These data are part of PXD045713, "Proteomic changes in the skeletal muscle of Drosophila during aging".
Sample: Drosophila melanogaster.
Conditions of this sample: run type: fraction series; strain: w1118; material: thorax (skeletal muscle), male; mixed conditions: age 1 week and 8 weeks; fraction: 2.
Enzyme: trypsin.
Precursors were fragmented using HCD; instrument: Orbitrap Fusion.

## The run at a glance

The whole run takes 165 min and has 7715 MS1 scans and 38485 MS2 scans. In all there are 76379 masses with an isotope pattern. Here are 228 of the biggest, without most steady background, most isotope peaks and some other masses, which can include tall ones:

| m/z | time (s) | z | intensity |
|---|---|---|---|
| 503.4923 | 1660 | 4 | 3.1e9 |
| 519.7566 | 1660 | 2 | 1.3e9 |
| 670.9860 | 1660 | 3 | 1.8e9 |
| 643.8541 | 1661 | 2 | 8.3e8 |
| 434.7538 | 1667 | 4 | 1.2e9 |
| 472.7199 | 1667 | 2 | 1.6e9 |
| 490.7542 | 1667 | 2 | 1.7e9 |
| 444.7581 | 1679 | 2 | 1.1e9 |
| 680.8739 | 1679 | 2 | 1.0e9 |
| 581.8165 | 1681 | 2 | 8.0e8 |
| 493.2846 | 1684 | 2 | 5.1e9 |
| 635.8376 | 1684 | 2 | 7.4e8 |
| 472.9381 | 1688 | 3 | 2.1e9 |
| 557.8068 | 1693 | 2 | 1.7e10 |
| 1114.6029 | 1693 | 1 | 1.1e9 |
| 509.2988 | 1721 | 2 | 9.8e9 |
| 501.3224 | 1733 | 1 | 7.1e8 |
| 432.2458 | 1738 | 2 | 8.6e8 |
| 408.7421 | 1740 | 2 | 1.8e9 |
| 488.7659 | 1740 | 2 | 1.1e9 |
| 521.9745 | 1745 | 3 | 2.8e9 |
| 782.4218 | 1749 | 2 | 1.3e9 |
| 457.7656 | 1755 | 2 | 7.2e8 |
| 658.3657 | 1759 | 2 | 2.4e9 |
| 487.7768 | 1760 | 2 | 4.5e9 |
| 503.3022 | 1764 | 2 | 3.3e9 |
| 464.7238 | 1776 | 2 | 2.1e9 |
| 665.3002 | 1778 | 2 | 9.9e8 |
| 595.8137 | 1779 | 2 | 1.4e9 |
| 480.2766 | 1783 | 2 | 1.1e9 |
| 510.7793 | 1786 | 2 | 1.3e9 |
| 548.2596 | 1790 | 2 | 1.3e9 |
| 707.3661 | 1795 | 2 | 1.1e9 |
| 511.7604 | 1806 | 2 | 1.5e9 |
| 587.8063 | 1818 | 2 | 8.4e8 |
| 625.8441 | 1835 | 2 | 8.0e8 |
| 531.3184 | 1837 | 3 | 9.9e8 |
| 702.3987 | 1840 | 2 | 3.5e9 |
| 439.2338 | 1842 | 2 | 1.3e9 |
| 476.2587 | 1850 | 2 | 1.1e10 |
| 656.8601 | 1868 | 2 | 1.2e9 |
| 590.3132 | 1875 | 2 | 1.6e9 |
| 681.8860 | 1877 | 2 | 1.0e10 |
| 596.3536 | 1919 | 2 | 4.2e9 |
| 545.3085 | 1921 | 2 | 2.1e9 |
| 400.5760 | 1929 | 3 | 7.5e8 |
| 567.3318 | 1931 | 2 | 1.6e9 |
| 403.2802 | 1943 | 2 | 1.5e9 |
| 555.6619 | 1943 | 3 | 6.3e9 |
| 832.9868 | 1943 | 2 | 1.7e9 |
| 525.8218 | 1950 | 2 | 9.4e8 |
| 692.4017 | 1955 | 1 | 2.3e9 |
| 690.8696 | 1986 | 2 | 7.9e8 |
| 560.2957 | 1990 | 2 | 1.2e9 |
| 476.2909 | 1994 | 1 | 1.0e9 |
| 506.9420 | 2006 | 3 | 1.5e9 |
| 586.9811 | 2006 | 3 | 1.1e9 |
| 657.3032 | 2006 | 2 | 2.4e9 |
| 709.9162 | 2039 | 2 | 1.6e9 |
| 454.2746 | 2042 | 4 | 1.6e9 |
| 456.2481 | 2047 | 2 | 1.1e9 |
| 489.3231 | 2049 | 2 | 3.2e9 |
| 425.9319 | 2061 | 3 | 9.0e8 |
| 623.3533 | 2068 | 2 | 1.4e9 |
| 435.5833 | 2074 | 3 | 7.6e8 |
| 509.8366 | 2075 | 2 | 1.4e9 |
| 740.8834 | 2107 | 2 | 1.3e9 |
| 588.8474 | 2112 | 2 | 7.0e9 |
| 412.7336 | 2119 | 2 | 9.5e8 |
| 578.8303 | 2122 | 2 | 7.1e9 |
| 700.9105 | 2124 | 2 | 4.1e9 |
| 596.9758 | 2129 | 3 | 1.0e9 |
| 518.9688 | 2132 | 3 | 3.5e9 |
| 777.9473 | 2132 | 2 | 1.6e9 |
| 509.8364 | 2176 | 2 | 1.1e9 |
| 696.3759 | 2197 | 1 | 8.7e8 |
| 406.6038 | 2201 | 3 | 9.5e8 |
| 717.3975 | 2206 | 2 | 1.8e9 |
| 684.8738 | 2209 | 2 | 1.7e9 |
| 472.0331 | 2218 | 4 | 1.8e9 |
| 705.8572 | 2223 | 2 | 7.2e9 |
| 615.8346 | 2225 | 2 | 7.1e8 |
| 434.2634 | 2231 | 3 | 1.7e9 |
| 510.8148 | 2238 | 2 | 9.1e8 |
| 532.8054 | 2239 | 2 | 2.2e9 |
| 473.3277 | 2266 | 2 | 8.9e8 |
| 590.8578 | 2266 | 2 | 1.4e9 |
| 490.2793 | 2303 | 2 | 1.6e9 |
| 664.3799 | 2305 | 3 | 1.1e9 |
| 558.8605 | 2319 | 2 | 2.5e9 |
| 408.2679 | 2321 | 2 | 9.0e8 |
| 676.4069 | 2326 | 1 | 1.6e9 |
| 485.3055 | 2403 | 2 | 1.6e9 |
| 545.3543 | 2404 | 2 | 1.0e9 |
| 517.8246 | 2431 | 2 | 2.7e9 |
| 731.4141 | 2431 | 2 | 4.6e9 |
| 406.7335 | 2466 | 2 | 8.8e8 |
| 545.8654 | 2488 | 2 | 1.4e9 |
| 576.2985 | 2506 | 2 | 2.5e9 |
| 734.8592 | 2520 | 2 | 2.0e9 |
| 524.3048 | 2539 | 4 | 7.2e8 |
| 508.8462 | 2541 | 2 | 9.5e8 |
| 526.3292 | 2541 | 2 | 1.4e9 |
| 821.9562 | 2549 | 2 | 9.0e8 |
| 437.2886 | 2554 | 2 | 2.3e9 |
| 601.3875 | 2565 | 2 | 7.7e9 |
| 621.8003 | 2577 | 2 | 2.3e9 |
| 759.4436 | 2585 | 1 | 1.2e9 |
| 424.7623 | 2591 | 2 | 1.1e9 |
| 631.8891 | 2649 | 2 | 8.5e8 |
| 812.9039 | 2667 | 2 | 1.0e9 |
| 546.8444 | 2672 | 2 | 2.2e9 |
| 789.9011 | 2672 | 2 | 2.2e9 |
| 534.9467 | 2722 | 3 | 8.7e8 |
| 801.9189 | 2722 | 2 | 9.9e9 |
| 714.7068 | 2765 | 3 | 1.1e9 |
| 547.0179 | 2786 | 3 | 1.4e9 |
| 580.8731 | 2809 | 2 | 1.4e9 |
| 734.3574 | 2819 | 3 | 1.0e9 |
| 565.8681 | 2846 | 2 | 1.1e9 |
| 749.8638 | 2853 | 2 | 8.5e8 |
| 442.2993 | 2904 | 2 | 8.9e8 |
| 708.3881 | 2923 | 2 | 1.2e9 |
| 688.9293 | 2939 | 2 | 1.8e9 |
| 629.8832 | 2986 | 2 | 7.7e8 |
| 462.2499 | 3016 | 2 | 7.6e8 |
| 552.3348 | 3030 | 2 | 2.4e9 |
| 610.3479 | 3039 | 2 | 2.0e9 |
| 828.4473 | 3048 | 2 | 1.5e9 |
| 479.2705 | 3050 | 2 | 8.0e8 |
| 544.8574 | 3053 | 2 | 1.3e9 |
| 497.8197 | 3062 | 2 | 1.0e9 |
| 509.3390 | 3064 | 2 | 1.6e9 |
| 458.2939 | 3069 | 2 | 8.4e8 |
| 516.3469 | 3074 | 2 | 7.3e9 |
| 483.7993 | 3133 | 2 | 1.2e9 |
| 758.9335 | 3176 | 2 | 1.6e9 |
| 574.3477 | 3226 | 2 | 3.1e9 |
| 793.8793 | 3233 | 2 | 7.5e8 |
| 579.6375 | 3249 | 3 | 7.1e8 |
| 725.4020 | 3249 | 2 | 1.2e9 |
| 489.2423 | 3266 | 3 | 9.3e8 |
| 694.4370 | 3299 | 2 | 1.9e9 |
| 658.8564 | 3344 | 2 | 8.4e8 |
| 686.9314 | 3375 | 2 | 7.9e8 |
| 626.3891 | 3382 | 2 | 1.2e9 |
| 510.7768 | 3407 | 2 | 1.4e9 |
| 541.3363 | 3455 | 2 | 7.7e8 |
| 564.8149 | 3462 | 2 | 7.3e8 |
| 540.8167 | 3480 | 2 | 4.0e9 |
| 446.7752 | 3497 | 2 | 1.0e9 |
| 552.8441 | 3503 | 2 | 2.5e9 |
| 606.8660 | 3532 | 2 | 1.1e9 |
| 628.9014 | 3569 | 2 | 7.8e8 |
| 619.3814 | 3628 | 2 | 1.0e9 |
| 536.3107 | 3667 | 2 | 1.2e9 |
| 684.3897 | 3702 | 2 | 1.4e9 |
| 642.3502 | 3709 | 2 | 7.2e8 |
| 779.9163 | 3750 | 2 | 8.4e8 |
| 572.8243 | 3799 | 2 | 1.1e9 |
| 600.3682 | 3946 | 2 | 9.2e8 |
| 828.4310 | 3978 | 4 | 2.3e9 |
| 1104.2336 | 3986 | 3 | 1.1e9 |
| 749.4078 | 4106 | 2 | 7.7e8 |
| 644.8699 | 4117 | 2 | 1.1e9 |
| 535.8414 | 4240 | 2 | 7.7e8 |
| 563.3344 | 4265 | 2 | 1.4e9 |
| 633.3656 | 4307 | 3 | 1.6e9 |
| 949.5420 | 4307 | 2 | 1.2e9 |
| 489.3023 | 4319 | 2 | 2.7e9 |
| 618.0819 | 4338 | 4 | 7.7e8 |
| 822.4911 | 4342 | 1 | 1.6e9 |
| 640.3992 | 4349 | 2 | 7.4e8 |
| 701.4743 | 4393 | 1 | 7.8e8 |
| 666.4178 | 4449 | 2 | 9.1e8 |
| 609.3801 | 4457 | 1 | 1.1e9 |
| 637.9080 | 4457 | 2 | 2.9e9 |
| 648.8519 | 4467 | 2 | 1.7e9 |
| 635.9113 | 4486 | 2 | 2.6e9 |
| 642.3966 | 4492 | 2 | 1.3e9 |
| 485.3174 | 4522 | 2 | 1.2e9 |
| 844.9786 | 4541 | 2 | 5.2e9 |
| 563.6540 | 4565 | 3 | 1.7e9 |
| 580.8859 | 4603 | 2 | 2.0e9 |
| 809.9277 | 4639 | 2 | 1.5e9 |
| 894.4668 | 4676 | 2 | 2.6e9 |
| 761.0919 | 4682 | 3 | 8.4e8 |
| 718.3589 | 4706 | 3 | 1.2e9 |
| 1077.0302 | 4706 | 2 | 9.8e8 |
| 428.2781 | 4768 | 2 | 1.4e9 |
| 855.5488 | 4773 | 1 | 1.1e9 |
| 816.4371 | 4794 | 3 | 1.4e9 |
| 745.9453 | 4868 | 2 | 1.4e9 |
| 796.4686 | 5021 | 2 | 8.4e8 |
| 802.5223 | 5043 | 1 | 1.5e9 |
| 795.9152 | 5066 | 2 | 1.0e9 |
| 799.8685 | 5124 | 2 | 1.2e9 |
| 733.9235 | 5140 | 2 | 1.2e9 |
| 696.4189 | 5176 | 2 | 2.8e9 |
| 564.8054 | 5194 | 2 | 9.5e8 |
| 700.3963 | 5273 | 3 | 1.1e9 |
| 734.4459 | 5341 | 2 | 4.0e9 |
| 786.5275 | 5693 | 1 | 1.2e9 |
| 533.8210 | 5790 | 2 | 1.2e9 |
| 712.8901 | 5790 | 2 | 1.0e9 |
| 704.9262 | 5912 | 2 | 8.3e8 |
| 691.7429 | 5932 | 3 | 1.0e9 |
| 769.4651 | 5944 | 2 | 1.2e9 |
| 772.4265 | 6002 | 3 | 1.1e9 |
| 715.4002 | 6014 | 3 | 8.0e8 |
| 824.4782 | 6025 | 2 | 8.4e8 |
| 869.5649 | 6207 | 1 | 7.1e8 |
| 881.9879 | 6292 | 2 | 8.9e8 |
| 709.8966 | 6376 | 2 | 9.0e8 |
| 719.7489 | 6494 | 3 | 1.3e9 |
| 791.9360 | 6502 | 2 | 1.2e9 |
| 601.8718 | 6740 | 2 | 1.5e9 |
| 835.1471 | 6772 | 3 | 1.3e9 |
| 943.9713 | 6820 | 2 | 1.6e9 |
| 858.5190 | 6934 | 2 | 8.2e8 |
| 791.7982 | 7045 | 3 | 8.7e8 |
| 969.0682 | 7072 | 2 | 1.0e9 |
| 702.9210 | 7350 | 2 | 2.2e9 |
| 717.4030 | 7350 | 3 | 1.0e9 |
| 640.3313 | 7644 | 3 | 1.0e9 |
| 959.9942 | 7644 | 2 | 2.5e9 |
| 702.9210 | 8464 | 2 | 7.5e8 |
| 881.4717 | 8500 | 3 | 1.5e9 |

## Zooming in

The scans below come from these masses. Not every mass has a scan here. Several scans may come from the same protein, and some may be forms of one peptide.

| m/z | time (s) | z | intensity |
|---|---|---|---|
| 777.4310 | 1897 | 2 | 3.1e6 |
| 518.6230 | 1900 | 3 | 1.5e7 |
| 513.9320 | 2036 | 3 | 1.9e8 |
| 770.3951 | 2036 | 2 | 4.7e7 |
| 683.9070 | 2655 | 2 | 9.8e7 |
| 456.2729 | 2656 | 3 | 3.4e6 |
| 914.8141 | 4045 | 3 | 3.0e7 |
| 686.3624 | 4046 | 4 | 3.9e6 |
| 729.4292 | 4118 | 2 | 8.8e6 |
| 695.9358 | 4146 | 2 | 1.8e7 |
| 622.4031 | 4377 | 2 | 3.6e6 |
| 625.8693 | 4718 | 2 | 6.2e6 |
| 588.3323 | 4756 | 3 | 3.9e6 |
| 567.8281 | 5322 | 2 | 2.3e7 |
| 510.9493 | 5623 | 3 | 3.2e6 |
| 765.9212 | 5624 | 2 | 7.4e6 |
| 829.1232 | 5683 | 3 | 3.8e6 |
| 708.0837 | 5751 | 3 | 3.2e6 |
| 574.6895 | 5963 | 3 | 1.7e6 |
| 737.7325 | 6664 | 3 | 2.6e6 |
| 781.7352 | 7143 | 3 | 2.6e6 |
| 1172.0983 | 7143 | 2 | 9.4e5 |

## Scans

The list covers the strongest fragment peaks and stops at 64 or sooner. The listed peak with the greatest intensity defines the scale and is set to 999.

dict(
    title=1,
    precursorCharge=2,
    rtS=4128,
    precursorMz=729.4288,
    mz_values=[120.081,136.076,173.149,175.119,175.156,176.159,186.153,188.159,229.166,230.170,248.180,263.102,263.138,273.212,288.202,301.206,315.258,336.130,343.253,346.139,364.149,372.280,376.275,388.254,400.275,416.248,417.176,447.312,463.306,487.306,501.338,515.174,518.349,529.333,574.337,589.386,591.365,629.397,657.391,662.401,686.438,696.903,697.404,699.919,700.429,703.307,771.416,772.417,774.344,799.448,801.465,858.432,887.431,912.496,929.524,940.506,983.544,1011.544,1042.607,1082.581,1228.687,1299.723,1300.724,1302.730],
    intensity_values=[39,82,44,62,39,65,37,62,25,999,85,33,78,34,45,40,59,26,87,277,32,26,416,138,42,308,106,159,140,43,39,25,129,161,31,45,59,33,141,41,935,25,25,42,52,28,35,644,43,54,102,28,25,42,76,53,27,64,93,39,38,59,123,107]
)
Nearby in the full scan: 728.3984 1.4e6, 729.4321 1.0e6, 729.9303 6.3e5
Peak identities: 376.275 is y1+ +K[TMT6plex], 447.312 is y2+ +A, 518.349 is y3+ +A, 589.386 is y4+ +A, 686.438 is y5+ +P, 801.465 is y6+ +D, 929.524 is y7+ +Q, 1042.607 is y8+ +L, 416.248 is b1+ +[TMT6plex]-W, 529.333 is b2+ +L, 657.391 is b3+ +Q, 772.417 is b4+ +D, 940.506 is b6+ +PA, 1011.544 is b7+ +A, 1082.581 is b8+ +A, 912.496 is y7-NH3+, 388.254 is a1+, 501.338 is a2+, 629.397 is a3+, 983.544 is a7+, 230.170 is tag ion
Possible sequences:
#1 [TMT6plex]-WLQDPAAAK[TMT6plex] - firm

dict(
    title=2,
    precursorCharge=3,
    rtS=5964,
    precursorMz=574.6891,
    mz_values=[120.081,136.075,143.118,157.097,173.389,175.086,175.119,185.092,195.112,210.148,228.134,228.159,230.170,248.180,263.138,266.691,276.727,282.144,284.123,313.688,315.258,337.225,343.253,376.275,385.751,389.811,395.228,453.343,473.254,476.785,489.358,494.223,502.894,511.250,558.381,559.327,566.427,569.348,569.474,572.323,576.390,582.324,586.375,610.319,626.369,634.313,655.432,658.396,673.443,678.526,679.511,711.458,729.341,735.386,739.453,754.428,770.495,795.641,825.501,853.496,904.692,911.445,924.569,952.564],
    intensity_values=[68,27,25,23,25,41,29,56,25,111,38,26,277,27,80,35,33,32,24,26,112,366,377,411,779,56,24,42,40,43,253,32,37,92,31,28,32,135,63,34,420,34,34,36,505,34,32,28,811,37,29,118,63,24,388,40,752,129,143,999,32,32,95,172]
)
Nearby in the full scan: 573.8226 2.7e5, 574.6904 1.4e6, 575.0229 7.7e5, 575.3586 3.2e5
Peak identities: 376.275 is y1+ +K[TMT6plex], 489.358 is y2+ +L, 576.390 is y3+ +S, 673.443 is y4+ +P, 337.225 is y4++, 770.495 is y5+ +P, 385.751 is y5++, 343.253 is b1+ +[TMT6plex]-L, 569.348 is b3+ +PE, 626.369 is b4+ +G, 739.453 is b5+ +L, 853.496 is b6+ +N, 952.564 is b7+ +V, 558.381 is y3-H2O+, 655.432 is y4-H2O+, 315.258 is a1+, 711.458 is a5+, 825.501 is a6+, 924.569 is a7+, 157.097 is internal PS-CO, 185.092 is internal PS, 195.112 is internal PP, 228.134 is internal LN, 282.144 is internal PPS, 284.123 is internal PEG, 395.228 is internal PPSL, 511.250 is internal PEGLN, 610.319 is internal PEGLNV, 230.170 is tag ion
Possible sequences:
#1 [TMT6plex]-LPEGLNVPPSLK[TMT6plex] - firm

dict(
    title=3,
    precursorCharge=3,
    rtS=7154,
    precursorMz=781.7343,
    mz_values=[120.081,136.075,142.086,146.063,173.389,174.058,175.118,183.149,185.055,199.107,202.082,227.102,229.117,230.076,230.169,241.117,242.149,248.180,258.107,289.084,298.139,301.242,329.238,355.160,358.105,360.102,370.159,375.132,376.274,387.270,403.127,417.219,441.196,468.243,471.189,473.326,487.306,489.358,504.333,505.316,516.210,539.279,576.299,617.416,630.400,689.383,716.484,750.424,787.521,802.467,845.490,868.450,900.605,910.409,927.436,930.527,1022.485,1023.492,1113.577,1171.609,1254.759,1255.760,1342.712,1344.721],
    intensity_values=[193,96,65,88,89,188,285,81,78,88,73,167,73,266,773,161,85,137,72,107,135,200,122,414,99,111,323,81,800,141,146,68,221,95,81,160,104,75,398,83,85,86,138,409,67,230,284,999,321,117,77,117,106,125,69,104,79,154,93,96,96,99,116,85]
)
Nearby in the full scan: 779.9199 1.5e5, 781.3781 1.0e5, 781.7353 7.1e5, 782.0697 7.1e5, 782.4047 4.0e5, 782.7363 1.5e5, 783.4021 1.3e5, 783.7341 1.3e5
Peak identities: 376.274 is y1+ +K[TMT6plex], 504.333 is y2+ +Q, 617.416 is y3+ +L, 716.484 is y4+ +V, 787.521 is y5+ +A, 900.605 is y6+ +I, 1254.759 is y9+ +PEQ, 174.058 is b1+ +[Acetyl]-M, 289.084 is b2+ +D, 403.127 is b3+ +N, 516.210 is b4+ +I, 487.306 is y2-NH3+, 146.063 is a1+, 375.132 is a3+, 355.160 is internal PEQ, 360.102 is internal DED, 468.243 is internal PEQI, 539.279 is internal PEQIA, 230.169 is tag ion, 1255.760 is y9+ isotope
Possible sequences:
#1 [Acetyl]-MDNIDEDLTPEQIAVLQK[TMT6plex] - firm

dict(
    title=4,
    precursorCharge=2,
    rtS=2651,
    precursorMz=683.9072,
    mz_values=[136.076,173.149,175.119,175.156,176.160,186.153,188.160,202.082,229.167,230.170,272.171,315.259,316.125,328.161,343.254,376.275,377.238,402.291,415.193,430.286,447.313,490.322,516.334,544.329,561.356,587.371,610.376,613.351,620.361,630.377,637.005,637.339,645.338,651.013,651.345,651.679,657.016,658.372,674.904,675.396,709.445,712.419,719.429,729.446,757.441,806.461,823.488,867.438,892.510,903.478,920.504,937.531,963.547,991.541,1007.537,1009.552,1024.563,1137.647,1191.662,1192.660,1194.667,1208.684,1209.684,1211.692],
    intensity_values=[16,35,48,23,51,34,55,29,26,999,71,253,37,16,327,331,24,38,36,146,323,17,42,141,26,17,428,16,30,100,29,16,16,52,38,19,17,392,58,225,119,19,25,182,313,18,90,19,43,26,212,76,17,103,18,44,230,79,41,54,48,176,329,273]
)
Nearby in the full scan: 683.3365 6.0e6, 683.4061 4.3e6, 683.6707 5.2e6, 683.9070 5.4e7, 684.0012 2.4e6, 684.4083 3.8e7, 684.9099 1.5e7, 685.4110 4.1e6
Peak identities: 376.275 is y1+ +K[TMT6plex], 447.313 is y2+ +A, 610.376 is y3+ +Y, 709.445 is y4+ +V, 823.488 is y5+ +N, 937.531 is y6+ +N, 1024.563 is y7+ +S, 343.254 is b1+ +[TMT6plex]-L, 430.286 is b2+ +S, 544.329 is b3+ +N, 658.372 is b4+ +N, 757.441 is b5+ +V, 920.504 is b6+ +Y, 991.541 is b7+ +A, 806.461 is y5-NH3+, 1007.537 is y7-NH3+, 903.478 is b6-NH3+, 315.259 is a1+, 402.291 is a2+, 516.334 is a3+, 630.377 is a4+, 729.446 is a5+, 892.510 is a6+, 963.547 is a7+, 674.904 is precursor-H2O++, 675.396 is precursor-NH3++, 202.082 is internal SN, 316.125 is internal SNN, 328.161 is internal NNV, 415.193 is internal SNNV, 136.076 is imm Y, 230.170 is tag ion
Possible sequences:
#1 [TMT6plex]-LSNNVYAK[TMT6plex] - firm

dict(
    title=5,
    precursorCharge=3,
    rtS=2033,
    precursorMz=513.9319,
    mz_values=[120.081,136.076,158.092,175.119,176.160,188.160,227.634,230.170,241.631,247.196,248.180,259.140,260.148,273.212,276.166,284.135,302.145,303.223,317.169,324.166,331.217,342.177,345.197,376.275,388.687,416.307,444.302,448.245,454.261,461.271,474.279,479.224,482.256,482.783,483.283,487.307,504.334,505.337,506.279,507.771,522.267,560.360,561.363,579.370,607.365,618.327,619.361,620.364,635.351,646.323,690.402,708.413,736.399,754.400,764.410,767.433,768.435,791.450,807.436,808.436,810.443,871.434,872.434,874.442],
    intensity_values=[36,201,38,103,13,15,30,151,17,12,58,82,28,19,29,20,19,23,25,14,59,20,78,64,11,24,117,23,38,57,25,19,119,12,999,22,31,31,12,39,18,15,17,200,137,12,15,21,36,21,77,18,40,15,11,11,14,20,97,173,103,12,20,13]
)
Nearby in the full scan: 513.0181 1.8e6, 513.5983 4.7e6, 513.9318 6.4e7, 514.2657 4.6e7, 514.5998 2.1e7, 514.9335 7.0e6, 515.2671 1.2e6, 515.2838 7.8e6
Peak identities: 376.275 is y1+ +K[TMT6plex], 504.334 is y2+ +Q, 619.361 is y3+ +D, 345.197 is b1+ +[TMT6plex]-D, 482.256 is b2+ +H, 241.631 is b2++, 487.307 is y2-NH3+, 454.261 is a2+, 120.081 is imm F, 136.076 is imm Y, 230.170 is tag ion
Possible sequences:
#1 [TMT6plex]-DHYEFDQK[TMT6plex] - firm

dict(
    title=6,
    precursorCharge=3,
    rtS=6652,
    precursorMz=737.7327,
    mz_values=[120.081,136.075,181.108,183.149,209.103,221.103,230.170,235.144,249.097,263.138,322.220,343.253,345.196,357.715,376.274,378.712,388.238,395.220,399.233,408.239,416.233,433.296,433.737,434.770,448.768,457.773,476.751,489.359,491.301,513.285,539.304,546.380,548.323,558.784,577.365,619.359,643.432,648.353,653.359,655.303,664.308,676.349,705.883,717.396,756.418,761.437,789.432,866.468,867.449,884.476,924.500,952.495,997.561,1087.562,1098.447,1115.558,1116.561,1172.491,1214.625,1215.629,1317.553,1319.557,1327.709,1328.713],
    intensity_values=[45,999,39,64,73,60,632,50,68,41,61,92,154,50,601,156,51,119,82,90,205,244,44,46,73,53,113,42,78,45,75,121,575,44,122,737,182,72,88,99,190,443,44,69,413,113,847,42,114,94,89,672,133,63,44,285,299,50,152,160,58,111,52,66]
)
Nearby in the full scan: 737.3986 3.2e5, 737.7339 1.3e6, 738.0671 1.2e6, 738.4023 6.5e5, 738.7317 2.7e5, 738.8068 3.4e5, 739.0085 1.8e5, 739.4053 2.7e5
Peak identities: 376.274 is y1+ +K[TMT6plex], 491.301 is y2+ +D, 548.323 is y3+ +G, 619.359 is y4+ +A, 756.418 is y5+ +H, 378.712 is y5++, 884.476 is y6+ +Q, 997.561 is y7+ +L, 345.196 is b1+ +[TMT6plex]-D, 416.233 is b2+ +A, 513.285 is b3+ +P, 676.349 is b4+ +Y, 789.432 is b5+ +L, 952.495 is b6+ +Y, 1115.558 is b7+ +Y, 1214.625 is b8+ +V, 1327.709 is b9+ +L, 866.468 is y6-H2O+, 867.449 is y6-NH3+, 433.737 is y6-H2O++, 388.238 is a2+, 648.353 is a4+, 761.437 is a5+, 924.500 is a6+, 1087.562 is a7+, 181.108 is internal HA-CO, 209.103 is internal HA, 235.144 is internal YV-CO, 263.138 is internal YV, 136.075 is imm Y, 230.170 is tag ion, 1116.561 is b7+ isotope, 1215.629 is b8+ isotope, 1328.713 is b9+ isotope
Possible sequences:
#1 [TMT6plex]-DAPYLYYVLQHAGDK[TMT6plex] - firm

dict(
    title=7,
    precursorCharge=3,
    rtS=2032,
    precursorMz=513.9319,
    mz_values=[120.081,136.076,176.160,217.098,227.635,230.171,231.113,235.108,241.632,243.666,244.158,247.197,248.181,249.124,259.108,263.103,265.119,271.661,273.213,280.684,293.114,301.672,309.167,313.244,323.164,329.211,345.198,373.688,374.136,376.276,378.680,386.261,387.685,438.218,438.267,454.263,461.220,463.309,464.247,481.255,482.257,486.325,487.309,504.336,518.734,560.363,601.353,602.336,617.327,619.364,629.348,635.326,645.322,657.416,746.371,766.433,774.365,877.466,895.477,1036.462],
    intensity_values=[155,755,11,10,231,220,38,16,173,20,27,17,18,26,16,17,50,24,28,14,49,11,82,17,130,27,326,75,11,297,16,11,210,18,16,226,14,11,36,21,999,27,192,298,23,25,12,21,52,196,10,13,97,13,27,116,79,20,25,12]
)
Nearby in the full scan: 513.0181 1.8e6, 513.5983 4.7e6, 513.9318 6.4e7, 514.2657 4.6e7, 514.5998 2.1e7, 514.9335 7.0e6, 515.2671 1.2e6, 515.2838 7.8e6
The same precursor as scan 5 and at about the same time. The peaks in common include scan 5's b1+, b2+, b2++, y1+, y2+ and y3+.
Peak identities: 376.276 is y1+ +K[TMT6plex], 504.336 is y2+ +Q, 619.364 is y3+ +D, 766.433 is y4+ +F, 895.477 is y5+ +E, 345.198 is b1+ +[TMT6plex]-D, 482.257 is b2+ +H, 241.632 is b2++, 645.322 is b3+ +Y, 323.164 is b3++, 774.365 is b4+ +E, 387.685 is b4++, 461.220 is b5++ +F, 1036.462 is b6+ +D, 518.734 is b6++, 486.325 is y2-H2O+, 487.309 is y2-NH3+, 244.158 is y2-NH3++, 601.353 is y3-H2O+, 602.336 is y3-NH3+, 301.672 is y3-NH3++, 877.466 is y5-H2O+, 464.247 is b2-H2O+, 378.680 is b4-H2O++, 454.263 is a2+, 617.327 is a3+, 746.371 is a4+, 235.108 is internal FD-CO, 263.103 is internal FD, 265.119 is internal YE-CO, 293.114 is internal YE, 120.081 is imm F, 136.076 is imm Y, 230.171 is tag ion
Possible sequences:
#1 [TMT6plex]-DHYEFDQK[TMT6plex] - firm

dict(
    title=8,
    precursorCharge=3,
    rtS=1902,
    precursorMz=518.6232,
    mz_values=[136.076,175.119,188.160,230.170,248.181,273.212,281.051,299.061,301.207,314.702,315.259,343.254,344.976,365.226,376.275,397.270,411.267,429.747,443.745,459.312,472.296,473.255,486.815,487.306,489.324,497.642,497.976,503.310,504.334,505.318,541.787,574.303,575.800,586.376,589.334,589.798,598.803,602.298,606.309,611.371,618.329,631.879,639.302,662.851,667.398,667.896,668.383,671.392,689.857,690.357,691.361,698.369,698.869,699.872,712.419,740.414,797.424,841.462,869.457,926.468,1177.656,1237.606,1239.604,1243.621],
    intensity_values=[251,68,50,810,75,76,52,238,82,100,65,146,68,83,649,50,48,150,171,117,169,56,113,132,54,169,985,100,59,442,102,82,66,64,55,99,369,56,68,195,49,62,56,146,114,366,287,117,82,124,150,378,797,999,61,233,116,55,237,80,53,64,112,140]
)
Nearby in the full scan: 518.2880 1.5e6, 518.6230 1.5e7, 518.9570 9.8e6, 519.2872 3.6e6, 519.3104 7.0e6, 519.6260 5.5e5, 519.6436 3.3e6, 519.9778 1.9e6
Peak identities: 376.275 is y1+ +K[TMT6plex], 505.318 is y2+ +E, 668.383 is y3+ +Y, 797.424 is y4+ +E, 926.468 is y5+ +E, 541.787 is y6++ +R, 606.309 is y7++ +E, 343.254 is b1+ +[TMT6plex]-I, 472.296 is b2+ +E, 314.702 is b3++ +R, 443.745 is b5++ +EE, 589.798 is b7++ +YE, 487.306 is y2-H2O+, 611.371 is b3-NH3+, 740.414 is b4-NH3+, 869.457 is b5-NH3+, 315.259 is a1+, 136.076 is imm Y, 230.170 is tag ion
Possible sequences:
#1 [TMT6plex]-IEREEYEK[TMT6plex] - firm

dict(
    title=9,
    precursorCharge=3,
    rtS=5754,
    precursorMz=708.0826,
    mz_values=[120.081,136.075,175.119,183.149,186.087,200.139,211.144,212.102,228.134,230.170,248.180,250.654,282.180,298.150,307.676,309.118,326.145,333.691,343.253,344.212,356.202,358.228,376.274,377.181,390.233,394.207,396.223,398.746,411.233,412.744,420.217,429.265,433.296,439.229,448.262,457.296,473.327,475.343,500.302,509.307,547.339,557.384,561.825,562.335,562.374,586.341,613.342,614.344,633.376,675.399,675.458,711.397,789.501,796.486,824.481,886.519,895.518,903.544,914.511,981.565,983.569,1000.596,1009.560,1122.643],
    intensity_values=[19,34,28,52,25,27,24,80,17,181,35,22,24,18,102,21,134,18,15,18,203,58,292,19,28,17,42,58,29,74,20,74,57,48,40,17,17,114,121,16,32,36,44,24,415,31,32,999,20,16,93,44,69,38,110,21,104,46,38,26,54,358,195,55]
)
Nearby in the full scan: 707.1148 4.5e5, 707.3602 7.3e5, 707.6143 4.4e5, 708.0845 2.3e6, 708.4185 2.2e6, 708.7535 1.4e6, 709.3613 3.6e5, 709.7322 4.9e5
Peak identities: 376.274 is y1+ +K[TMT6plex], 475.343 is y2+ +V, 562.374 is y3+ +S, 675.458 is y4+ +I, 789.501 is y5+ +N, 903.544 is y6+ +N, 1000.596 is y7+ +P, 358.228 is b1+ +[TMT6plex]-Q, 429.265 is b2+ +A, 500.302 is b3+ +A, 614.344 is b4+ +N, 711.397 is b5+ +P, 824.481 is b6+ +L, 895.518 is b7+ +A, 1009.560 is b8+ +N, 1122.643 is b9+ +L, 886.519 is y6-NH3+, 983.569 is y7-NH3+, 796.486 is a6+, 981.565 is a8+, 183.149 is internal PL-CO, 186.087 is internal AN, 200.139 is internal NL-CO, 211.144 is internal PL, 212.102 is internal NP, 228.134 is internal NL, 282.180 is internal PLA, 326.145 is internal PNN, 396.223 is internal ANPL, 439.229 is internal NLPN, 509.307 is internal PLANL, 230.170 is tag ion
Possible sequences:
#1 [TMT6plex]-QAANPLANLPNNISVK[TMT6plex] - firm

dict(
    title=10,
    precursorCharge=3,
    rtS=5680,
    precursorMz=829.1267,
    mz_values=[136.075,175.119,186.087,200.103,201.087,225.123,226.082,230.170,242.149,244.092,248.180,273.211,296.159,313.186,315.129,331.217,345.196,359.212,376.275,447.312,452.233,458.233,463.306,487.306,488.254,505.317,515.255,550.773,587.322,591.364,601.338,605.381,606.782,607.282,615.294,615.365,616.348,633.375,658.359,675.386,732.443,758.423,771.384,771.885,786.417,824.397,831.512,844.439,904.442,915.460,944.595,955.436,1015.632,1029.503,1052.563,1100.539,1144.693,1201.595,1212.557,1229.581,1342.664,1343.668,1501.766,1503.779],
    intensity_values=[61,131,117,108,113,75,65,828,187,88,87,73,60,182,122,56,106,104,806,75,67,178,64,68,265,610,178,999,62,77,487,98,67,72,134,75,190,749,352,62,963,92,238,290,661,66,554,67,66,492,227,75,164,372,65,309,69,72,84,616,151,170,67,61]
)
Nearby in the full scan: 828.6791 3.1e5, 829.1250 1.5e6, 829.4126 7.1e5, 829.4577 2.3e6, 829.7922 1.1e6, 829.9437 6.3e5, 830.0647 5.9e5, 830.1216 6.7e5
Peak identities: 376.275 is y1+ +K[TMT6plex], 505.317 is y2+ +E, 633.375 is y3+ +Q, 732.443 is y4+ +V, 831.512 is y5+ +V, 944.595 is y6+ +L, 1015.632 is y7+ +A, 359.212 is b1+ +[TMT6plex]-E, 488.254 is b2+ +E, 601.338 is b3+ +L, 658.359 is b4+ +G, 786.417 is b5+ +Q, 915.460 is b6+ +E, 1029.503 is b7+ +N, 1100.539 is b8+ +A, 1229.581 is b9+ +E, 1342.664 is b10+ +L, 487.306 is y2-H2O+, 615.365 is y3-H2O+, 616.348 is y3-NH3+, 1212.557 is b9-NH3+, 331.217 is a1+, 758.423 is a5+, 186.087 is internal GQ, 200.103 is internal QA, 201.087 is internal AE, 226.082 is internal EN-H2O, 242.149 is internal LQ, 244.092 is internal EN, 313.186 is internal LQA, 315.129 is internal GQE, 230.170 is tag ion, 1343.668 is b10+ isotope
Possible sequences:
#1 [TMT6plex]-EELGQENAELQALVVQEK[TMT6plex] - good

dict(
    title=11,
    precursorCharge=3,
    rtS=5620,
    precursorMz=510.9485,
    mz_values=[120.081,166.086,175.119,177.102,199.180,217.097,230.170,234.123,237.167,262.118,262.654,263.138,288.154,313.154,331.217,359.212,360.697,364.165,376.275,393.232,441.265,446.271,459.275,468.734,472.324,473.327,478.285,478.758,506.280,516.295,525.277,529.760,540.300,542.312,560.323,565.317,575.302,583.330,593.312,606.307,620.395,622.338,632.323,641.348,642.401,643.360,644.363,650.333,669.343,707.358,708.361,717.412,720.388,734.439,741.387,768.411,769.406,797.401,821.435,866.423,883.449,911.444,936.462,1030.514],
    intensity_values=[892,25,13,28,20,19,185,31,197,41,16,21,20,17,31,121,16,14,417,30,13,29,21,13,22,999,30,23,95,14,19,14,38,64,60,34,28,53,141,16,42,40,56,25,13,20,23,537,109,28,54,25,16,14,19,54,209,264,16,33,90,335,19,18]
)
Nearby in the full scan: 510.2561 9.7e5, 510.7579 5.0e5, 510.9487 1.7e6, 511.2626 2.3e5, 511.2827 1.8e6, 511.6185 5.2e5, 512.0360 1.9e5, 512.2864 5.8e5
Peak identities: 376.275 is y1+ +K[TMT6plex], 473.327 is y2+ +P, 237.167 is y2++, 620.395 is y3+ +F, 734.439 is y4+ +N, 359.212 is b1+ +[TMT6plex]-E, 506.280 is b2+ +F, 593.312 is b3+ +S, 650.333 is b4+ +G, 797.401 is b5+ +F, 911.444 is b6+ +N, 717.412 is y4-NH3+, 575.302 is b3-H2O+, 632.323 is b4-H2O+, 331.217 is a1+, 478.285 is a2+, 565.317 is a3+, 622.338 is a4+, 769.406 is a5+, 883.449 is a6+, 234.123 is internal FN-CO, 262.118 is internal FN, 120.081 is imm F, 230.170 is tag ion
Possible sequences:
#1 [TMT6plex]-EFSGFNFPK[TMT6plex] - firm

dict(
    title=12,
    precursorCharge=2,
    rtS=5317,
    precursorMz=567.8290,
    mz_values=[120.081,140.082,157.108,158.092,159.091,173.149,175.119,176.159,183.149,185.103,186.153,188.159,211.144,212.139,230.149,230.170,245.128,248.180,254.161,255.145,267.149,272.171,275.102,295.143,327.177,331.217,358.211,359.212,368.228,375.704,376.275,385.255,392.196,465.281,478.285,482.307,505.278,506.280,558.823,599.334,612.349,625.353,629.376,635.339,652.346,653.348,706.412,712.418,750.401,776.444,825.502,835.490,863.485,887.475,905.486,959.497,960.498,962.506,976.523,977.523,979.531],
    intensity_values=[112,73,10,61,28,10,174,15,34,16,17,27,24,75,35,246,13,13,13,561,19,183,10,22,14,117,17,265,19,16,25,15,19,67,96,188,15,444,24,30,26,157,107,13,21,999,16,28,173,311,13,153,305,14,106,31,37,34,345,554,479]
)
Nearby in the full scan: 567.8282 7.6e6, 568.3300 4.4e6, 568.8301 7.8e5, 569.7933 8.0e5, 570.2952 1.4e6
Peak identities: 175.119 is y1+ +R, 272.171 is y2+ +P, 385.255 is y3+ +L, 482.307 is y4+ +P, 629.376 is y5+ +F, 776.444 is y6+ +F, 359.212 is b1+ +[TMT6plex]-E, 506.280 is b2+ +F, 653.348 is b3+ +F, 750.401 is b4+ +P, 863.485 is b5+ +L, 157.108 is y1-H2O+, 158.092 is y1-NH3+, 254.161 is y2-H2O+, 255.145 is y2-NH3+, 368.228 is y3-NH3+, 465.281 is y4-NH3+, 612.349 is y5-NH3+, 635.339 is b3-H2O+, 331.217 is a1+, 478.285 is a2+, 625.353 is a3+, 835.490 is a5+, 558.823 is precursor-H2O++, 183.149 is internal PL-CO, 211.144 is internal PL, 245.128 is internal FP, 267.149 is internal FF-CO, 295.143 is internal FF, 358.211 is internal FPL, 392.196 is internal FFP, 505.278 is internal FFPL, 120.081 is imm F, 230.170 is tag ion
Possible sequences:
#1 [TMT6plex]-EFFPLPR - firm

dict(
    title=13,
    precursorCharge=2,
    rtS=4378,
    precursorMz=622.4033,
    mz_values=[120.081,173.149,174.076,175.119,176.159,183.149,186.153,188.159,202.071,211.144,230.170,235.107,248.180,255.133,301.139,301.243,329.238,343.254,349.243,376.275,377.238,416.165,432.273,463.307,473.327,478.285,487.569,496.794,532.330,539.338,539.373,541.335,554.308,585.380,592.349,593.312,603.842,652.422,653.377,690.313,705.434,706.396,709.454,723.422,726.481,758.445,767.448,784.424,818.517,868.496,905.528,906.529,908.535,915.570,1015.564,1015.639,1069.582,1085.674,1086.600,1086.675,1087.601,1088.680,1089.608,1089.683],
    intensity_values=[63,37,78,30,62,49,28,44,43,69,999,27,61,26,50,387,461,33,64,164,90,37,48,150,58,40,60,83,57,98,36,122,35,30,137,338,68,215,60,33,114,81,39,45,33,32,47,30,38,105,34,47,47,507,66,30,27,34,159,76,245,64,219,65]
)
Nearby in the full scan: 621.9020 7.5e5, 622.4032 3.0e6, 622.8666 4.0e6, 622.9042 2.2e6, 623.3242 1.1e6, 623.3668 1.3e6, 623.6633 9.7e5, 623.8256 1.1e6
Peak identities: 376.275 is y1+ +K[TMT6plex], 463.307 is y2+ +S, 592.349 is y3+ +E, 705.434 is y4+ +I, 818.517 is y5+ +L, 915.570 is y6+ +P, 329.238 is b1+ +[TMT6plex]-V, 539.373 is b3+ +PL, 301.243 is a1+, 230.170 is tag ion
Possible sequences:
#1 [TMT6plex]-VPLIESK[TMT6plex] - firm

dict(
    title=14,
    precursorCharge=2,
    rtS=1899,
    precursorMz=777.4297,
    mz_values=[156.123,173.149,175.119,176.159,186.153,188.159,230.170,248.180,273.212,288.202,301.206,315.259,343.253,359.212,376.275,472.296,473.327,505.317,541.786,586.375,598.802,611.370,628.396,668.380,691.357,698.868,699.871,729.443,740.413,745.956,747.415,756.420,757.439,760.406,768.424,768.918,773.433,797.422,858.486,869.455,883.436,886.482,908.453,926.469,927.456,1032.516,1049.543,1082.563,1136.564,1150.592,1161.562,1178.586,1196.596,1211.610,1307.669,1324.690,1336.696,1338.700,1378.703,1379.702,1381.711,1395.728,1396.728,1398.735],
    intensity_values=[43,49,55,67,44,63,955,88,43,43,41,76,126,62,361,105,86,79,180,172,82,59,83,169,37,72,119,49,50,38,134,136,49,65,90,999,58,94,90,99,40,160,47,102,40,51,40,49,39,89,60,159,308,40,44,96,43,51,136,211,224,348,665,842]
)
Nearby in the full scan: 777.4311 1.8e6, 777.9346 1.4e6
Same neutral mass as scan 8, at another charge and at about the same time. Recurring here: that scan's b1+, b2+, y1+, y2+, y3+, y4+, y5+ and y6++.
Peak identities: 376.275 is y1+ +K[TMT6plex], 505.317 is y2+ +E, 668.380 is y3+ +Y, 797.422 is y4+ +E, 926.469 is y5+ +E, 1082.563 is y6+ +R, 541.786 is y6++, 1211.610 is y7+ +E, 343.253 is b1+ +[TMT6plex]-I, 472.296 is b2+ +E, 628.396 is b3+ +R, 757.439 is b4+ +E, 886.482 is b5+ +E, 1049.543 is b6+ +Y, 1178.586 is b7+ +E, 908.453 is y5-H2O+, 611.370 is b3-NH3+, 740.413 is b4-NH3+, 869.455 is b5-NH3+, 1032.516 is b6-NH3+, 1161.562 is b7-NH3+, 315.259 is a1+, 729.443 is a4+, 858.486 is a5+, 1150.592 is a7+, 768.424 is precursor-H2O++, 768.918 is precursor-NH3++, 230.170 is tag ion
Possible sequences:
#1 [TMT6plex]-IEREEYEK[TMT6plex] - firm

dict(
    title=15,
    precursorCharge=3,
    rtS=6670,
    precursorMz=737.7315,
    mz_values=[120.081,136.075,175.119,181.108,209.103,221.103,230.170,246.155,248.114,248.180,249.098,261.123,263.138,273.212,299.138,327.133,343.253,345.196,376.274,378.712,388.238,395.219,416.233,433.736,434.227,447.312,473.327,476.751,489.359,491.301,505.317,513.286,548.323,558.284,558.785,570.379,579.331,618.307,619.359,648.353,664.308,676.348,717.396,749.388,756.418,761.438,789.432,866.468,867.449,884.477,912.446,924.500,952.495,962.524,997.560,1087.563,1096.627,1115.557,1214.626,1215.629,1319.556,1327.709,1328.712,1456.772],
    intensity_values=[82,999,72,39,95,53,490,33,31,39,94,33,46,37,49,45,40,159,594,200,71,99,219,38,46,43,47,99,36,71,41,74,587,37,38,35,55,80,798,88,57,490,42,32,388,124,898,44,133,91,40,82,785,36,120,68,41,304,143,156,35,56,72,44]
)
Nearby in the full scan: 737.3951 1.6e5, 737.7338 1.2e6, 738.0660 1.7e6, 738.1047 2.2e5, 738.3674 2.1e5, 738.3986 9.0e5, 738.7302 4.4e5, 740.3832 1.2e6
Same precursor as scan 6 and at about the same time. Recurring here: that scan's y1+, y2+, y3+, y4+, y5+, y5++, y6+ and y7+.
Peak identities: 376.274 is y1+ +K[TMT6plex], 491.301 is y2+ +D, 246.155 is y2++, 548.323 is y3+ +G, 619.359 is y4+ +A, 756.418 is y5+ +H, 378.712 is y5++, 884.477 is y6+ +Q, 997.560 is y7+ +L, 1096.627 is y8+ +V, 345.196 is b1+ +[TMT6plex]-D, 416.233 is b2+ +A, 513.286 is b3+ +P, 676.348 is b4+ +Y, 789.432 is b5+ +L, 952.495 is b6+ +Y, 1115.557 is b7+ +Y, 1214.626 is b8+ +V, 1327.709 is b9+ +L, 866.468 is y6-H2O+, 867.449 is y6-NH3+, 433.736 is y6-H2O++, 434.227 is y6-NH3++, 388.238 is a2+, 648.353 is a4+, 761.438 is a5+, 924.500 is a6+, 1087.563 is a7+, 181.108 is internal HA-CO, 209.103 is internal HA, 261.123 is internal PY, 263.138 is internal YV, 299.138 is internal YY-CO, 327.133 is internal YY, 136.075 is imm Y, 230.170 is tag ion, 1215.629 is b8+ isotope, 1328.712 is b9+ isotope
Possible sequences:
#1 [TMT6plex]-DAPYLYYVLQHAGDK[TMT6plex] - firm

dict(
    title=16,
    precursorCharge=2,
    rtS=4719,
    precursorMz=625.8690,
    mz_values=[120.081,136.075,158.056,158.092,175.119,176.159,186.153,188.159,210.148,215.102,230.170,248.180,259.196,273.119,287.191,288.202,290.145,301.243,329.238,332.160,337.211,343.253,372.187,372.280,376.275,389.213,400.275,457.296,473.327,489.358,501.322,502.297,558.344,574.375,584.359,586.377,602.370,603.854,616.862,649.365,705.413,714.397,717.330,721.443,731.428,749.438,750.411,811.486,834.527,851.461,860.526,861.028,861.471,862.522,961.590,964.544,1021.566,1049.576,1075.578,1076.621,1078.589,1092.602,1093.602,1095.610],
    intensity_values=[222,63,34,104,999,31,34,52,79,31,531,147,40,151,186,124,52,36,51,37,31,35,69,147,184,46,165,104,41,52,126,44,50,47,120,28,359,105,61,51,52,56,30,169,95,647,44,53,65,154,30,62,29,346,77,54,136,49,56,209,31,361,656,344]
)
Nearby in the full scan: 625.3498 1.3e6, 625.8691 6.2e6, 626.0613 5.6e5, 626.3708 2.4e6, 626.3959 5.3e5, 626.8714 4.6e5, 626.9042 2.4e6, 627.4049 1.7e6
Peak identities: 175.119 is y1+ +R, 290.145 is y2+ +D, 389.213 is y3+ +V, 502.297 is y4+ +I, 649.365 is y5+ +F, 750.411 is y6+ +T, 851.461 is y7+ +T, 964.544 is y8+ +I, 287.191 is b1+ +[TMT6plex]-G, 400.275 is b2+ +I, 501.322 is b3+ +T, 602.370 is b4+ +T, 749.438 is b5+ +F, 862.522 is b6+ +I, 961.590 is b7+ +V, 1076.621 is b8+ +D, 158.092 is y1-NH3+, 273.119 is y2-NH3+, 372.187 is y3-NH3+, 584.359 is b4-H2O+, 731.428 is b5-H2O+, 259.196 is a1+, 372.280 is a2+, 473.327 is a3+, 574.375 is a4+, 721.443 is a5+, 834.527 is a6+, 616.862 is precursor-H2O++, 215.102 is internal VD, 120.081 is imm F, 230.170 is tag ion
Possible sequences:
#1 [TMT6plex]-GITTFIVDR - firm

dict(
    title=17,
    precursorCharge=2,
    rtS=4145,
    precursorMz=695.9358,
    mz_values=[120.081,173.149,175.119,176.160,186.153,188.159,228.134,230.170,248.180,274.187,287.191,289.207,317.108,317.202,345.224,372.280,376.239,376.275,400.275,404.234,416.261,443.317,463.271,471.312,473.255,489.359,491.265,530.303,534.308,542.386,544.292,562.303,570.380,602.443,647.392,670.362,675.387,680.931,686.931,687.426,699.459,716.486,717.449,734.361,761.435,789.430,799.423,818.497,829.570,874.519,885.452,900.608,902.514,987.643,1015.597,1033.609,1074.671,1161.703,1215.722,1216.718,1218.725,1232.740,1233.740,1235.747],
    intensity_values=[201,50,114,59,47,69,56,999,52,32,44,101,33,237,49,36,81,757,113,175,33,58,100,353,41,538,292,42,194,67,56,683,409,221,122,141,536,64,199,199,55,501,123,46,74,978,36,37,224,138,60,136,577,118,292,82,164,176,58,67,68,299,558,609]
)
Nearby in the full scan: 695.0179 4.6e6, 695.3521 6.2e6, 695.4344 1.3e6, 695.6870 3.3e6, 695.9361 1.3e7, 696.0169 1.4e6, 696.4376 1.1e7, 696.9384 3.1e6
Peak identities: 376.275 is y1+ +K[TMT6plex], 489.359 is y2+ +L, 602.443 is y3+ +I, 716.486 is y4+ +N, 829.570 is y5+ +I, 900.608 is y6+ +A, 987.643 is y7+ +S, 1074.671 is y8+ +S, 317.202 is b1+ +[TMT6plex]-S, 404.234 is b2+ +S, 491.265 is b3+ +S, 562.303 is b4+ +A, 675.387 is b5+ +I, 789.430 is b6+ +N, 902.514 is b7+ +I, 1015.597 is b8+ +L, 699.459 is y4-NH3+, 473.255 is b3-H2O+, 544.292 is b4-H2O+, 289.207 is a1+, 376.239 is a2+, 463.271 is a3+, 534.308 is a4+, 647.392 is a5+, 761.435 is a6+, 874.519 is a7+, 686.931 is precursor-H2O++, 687.426 is precursor-NH3++, 228.134 is internal IN, 230.170 is tag ion
Possible sequences:
#1 [TMT6plex]-SSSAINILK[TMT6plex] - firm
Apparently also in the isolation window: [TMT6plex]-GLAVFTSGGDSQGM[Oxidation]NAAVR, 3+, precursor 695.02. Ions: 175.119 is y1+, 274.187 is y2+, 345.224 is y3+, 400.275 is b2+, 416.261 is y4+, 471.312 is b3+, 530.303 is y5+, 570.380 is b4+, 717.449 is b5+, 734.361 is y7+, 818.497 is b6+

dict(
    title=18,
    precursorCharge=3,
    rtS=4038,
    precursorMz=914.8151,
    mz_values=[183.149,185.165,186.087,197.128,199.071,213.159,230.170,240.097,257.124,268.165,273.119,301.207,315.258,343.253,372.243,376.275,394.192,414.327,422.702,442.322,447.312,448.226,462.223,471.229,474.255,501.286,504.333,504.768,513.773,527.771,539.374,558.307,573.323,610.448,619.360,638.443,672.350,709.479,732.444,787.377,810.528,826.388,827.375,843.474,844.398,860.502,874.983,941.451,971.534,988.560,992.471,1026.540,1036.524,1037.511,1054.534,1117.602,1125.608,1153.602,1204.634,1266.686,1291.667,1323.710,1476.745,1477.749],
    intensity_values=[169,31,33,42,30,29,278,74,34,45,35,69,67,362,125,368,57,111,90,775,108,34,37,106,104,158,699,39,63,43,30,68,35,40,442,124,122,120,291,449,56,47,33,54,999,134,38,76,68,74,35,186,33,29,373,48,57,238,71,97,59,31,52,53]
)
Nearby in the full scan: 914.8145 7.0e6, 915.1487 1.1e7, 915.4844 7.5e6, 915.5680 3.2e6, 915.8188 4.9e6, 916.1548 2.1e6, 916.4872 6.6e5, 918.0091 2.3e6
Peak identities: 376.275 is y1+ +K[TMT6plex], 447.312 is y2+ +A, 504.333 is y3+ +G, 619.360 is y4+ +D, 732.444 is y5+ +L, 860.502 is y6+ +Q, 988.560 is y7+ +Q, 1117.602 is y8+ +E, 1204.634 is y9+ +S, 1291.667 is y10+ +S, 1476.745 is y12+ +GQ, 301.207 is b1+ +[TMT6plex]-A, 372.243 is b2+ +A, 501.286 is b3+ +E, 558.307 is b4+ +G, 672.350 is b5+ +N, 787.377 is b6+ +D, 844.398 is b7+ +G, 941.451 is b8+ +P, 1054.534 is b9+ +I, 1153.602 is b10+ +V, 1266.686 is b11+ +L, 1323.710 is b12+ +G, 843.474 is y6-NH3+, 971.534 is y7-NH3+, 826.388 is b7-H2O+, 827.375 is b7-NH3+, 1036.524 is b9-H2O+, 1037.511 is b9-NH3+, 1026.540 is a9+, 1125.608 is a10+, 185.165 is internal IV-CO, 186.087 is internal GQ, 213.159 is internal IV, 257.124 is internal QQ, 268.165 is internal GPI, 273.119 is internal GQS, 230.170 is tag ion, 1477.749 is y12+ isotope
Possible sequences:
#1 [TMT6plex]-AAEGNDGPIVLGQSSEQQLDGAK[TMT6plex] - firm

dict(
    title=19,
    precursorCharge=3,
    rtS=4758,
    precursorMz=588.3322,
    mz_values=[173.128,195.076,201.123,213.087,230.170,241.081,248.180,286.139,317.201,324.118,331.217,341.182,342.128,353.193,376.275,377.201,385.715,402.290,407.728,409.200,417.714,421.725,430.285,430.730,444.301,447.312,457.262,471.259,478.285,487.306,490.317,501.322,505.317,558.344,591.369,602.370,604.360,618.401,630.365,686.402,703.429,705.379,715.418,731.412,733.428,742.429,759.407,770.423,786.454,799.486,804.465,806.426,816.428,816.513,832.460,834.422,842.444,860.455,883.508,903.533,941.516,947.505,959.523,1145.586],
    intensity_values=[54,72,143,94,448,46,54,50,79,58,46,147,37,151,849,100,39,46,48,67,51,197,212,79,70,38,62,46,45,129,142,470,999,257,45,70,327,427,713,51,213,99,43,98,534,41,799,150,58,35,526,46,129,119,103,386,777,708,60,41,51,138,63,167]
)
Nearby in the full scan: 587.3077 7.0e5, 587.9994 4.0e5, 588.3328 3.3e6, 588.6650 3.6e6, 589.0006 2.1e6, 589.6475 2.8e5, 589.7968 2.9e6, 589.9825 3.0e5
Peak identities: 376.275 is y1+ +K[TMT6plex], 505.317 is y2+ +E, 618.401 is y3+ +L, 733.428 is y4+ +D, 804.465 is y5+ +A, 903.533 is y6+ +V, 317.201 is b1+ +[TMT6plex]-S, 430.285 is b2+ +I, 501.322 is b3+ +A, 630.365 is b4+ +E, 759.407 is b5+ +E, 860.455 is b6+ +T, 959.523 is b7+ +V, 1145.586 is b9+ +AD, 487.306 is y2-H2O+, 715.418 is y4-H2O+, 786.454 is y5-H2O+, 842.444 is b6-H2O+, 941.516 is b7-H2O+, 402.290 is a2+, 602.370 is a4+, 731.412 is a5+, 832.460 is a6+, 173.128 is internal TV-CO, 201.123 is internal TV, 286.139 is internal VAD, 230.170 is tag ion
Possible sequences:
#1 [TMT6plex]-SIAEETVADLEK[TMT6plex] - firm

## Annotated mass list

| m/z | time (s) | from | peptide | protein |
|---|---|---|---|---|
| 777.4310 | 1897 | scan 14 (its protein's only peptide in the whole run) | [TMT6plex]-IEREEYEK[TMT6plex] | Cpr51A (rests on one peptide) |
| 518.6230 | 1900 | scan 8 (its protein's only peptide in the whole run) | [TMT6plex]-IEREEYEK[TMT6plex] | Cpr51A (rests on one peptide) |
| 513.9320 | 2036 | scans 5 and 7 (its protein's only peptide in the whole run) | [TMT6plex]-DHYEFDQK[TMT6plex] | EG:132E8.3 protein (O76877) (rests on one peptide) |
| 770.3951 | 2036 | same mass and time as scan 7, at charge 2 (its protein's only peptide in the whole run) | [TMT6plex]-DHYEFDQK[TMT6plex] | EG:132E8.3 protein (O76877) (rests on one peptide) |
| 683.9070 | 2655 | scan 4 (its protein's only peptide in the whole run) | [TMT6plex]-LSNNVYAK[TMT6plex] | Mitochondrial nucleoid factor 1 (A0A6H2EGA2) (rests on one peptide) |
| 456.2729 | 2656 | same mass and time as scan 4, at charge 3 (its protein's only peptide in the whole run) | [TMT6plex]-LSNNVYAK[TMT6plex] | Mitochondrial nucleoid factor 1 (A0A6H2EGA2) (rests on one peptide) |
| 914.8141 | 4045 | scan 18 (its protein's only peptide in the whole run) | [TMT6plex]-AAEGNDGPIVLGQSSEQQLDGAK[TMT6plex] | Tom20 (rests on one peptide) |
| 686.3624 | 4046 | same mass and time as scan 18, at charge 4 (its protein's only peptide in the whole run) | [TMT6plex]-AAEGNDGPIVLGQSSEQQLDGAK[TMT6plex] | Tom20 (rests on one peptide) |
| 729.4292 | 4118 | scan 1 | [TMT6plex]-WLQDPAAAK[TMT6plex] | Hcf |
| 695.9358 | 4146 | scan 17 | [TMT6plex]-SSSAINILK[TMT6plex] | Hcf |
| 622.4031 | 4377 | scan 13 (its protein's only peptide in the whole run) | [TMT6plex]-VPLIESK[TMT6plex] | NaPi-III (rests on one peptide) |
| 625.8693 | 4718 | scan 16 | [TMT6plex]-GITTFIVDR | Short/branched chain specific acyl-CoA dehydrogenase, mitochondrial (Q95U46) |
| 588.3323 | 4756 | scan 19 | [TMT6plex]-SIAEETVADLEK[TMT6plex] | Rok |
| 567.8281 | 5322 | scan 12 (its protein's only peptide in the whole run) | [TMT6plex]-EFFPLPR | LD37516p (Q9VC06) (rests on one peptide) |
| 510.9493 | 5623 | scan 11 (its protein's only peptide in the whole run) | [TMT6plex]-EFSGFNFPK[TMT6plex] | Snx27 (rests on one peptide) |
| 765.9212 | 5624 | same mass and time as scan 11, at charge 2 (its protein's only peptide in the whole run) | [TMT6plex]-EFSGFNFPK[TMT6plex] | Snx27 (rests on one peptide) |
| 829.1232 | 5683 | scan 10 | [TMT6plex]-EELGQENAELQALVVQEK[TMT6plex] | Rok |
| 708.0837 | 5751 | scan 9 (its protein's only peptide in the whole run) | [TMT6plex]-QAANPLANLPNNISVK[TMT6plex] | Nelf-A (rests on one peptide) |
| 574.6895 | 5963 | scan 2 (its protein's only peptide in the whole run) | [TMT6plex]-LPEGLNVPPSLK[TMT6plex] | Skel (rests on one peptide) |
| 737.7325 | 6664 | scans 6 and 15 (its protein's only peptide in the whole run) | [TMT6plex]-DAPYLYYVLQHAGDK[TMT6plex] | Rbcn-3B (rests on one peptide) |
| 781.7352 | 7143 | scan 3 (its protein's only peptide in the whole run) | [Acetyl]-MDNIDEDLTPEQIAVLQK[TMT6plex] | TpnC47D (rests on one peptide) |
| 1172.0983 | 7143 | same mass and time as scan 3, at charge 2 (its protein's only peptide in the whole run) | [Acetyl]-MDNIDEDLTPEQIAVLQK[TMT6plex] | TpnC47D (rests on one peptide) |

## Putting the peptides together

- Scans 1 and 17: 2 peptides of Host cell factor (Hcf, Q9V4C8). These scans cover residues 657-665 and 1451-1459 of its 1500 residues.
- Scans 10 and 19: 2 peptides of Rho-associated protein kinase (Rok, Q9U779). These scans cover residues 615-632 and 914-925 of its 1390 residues.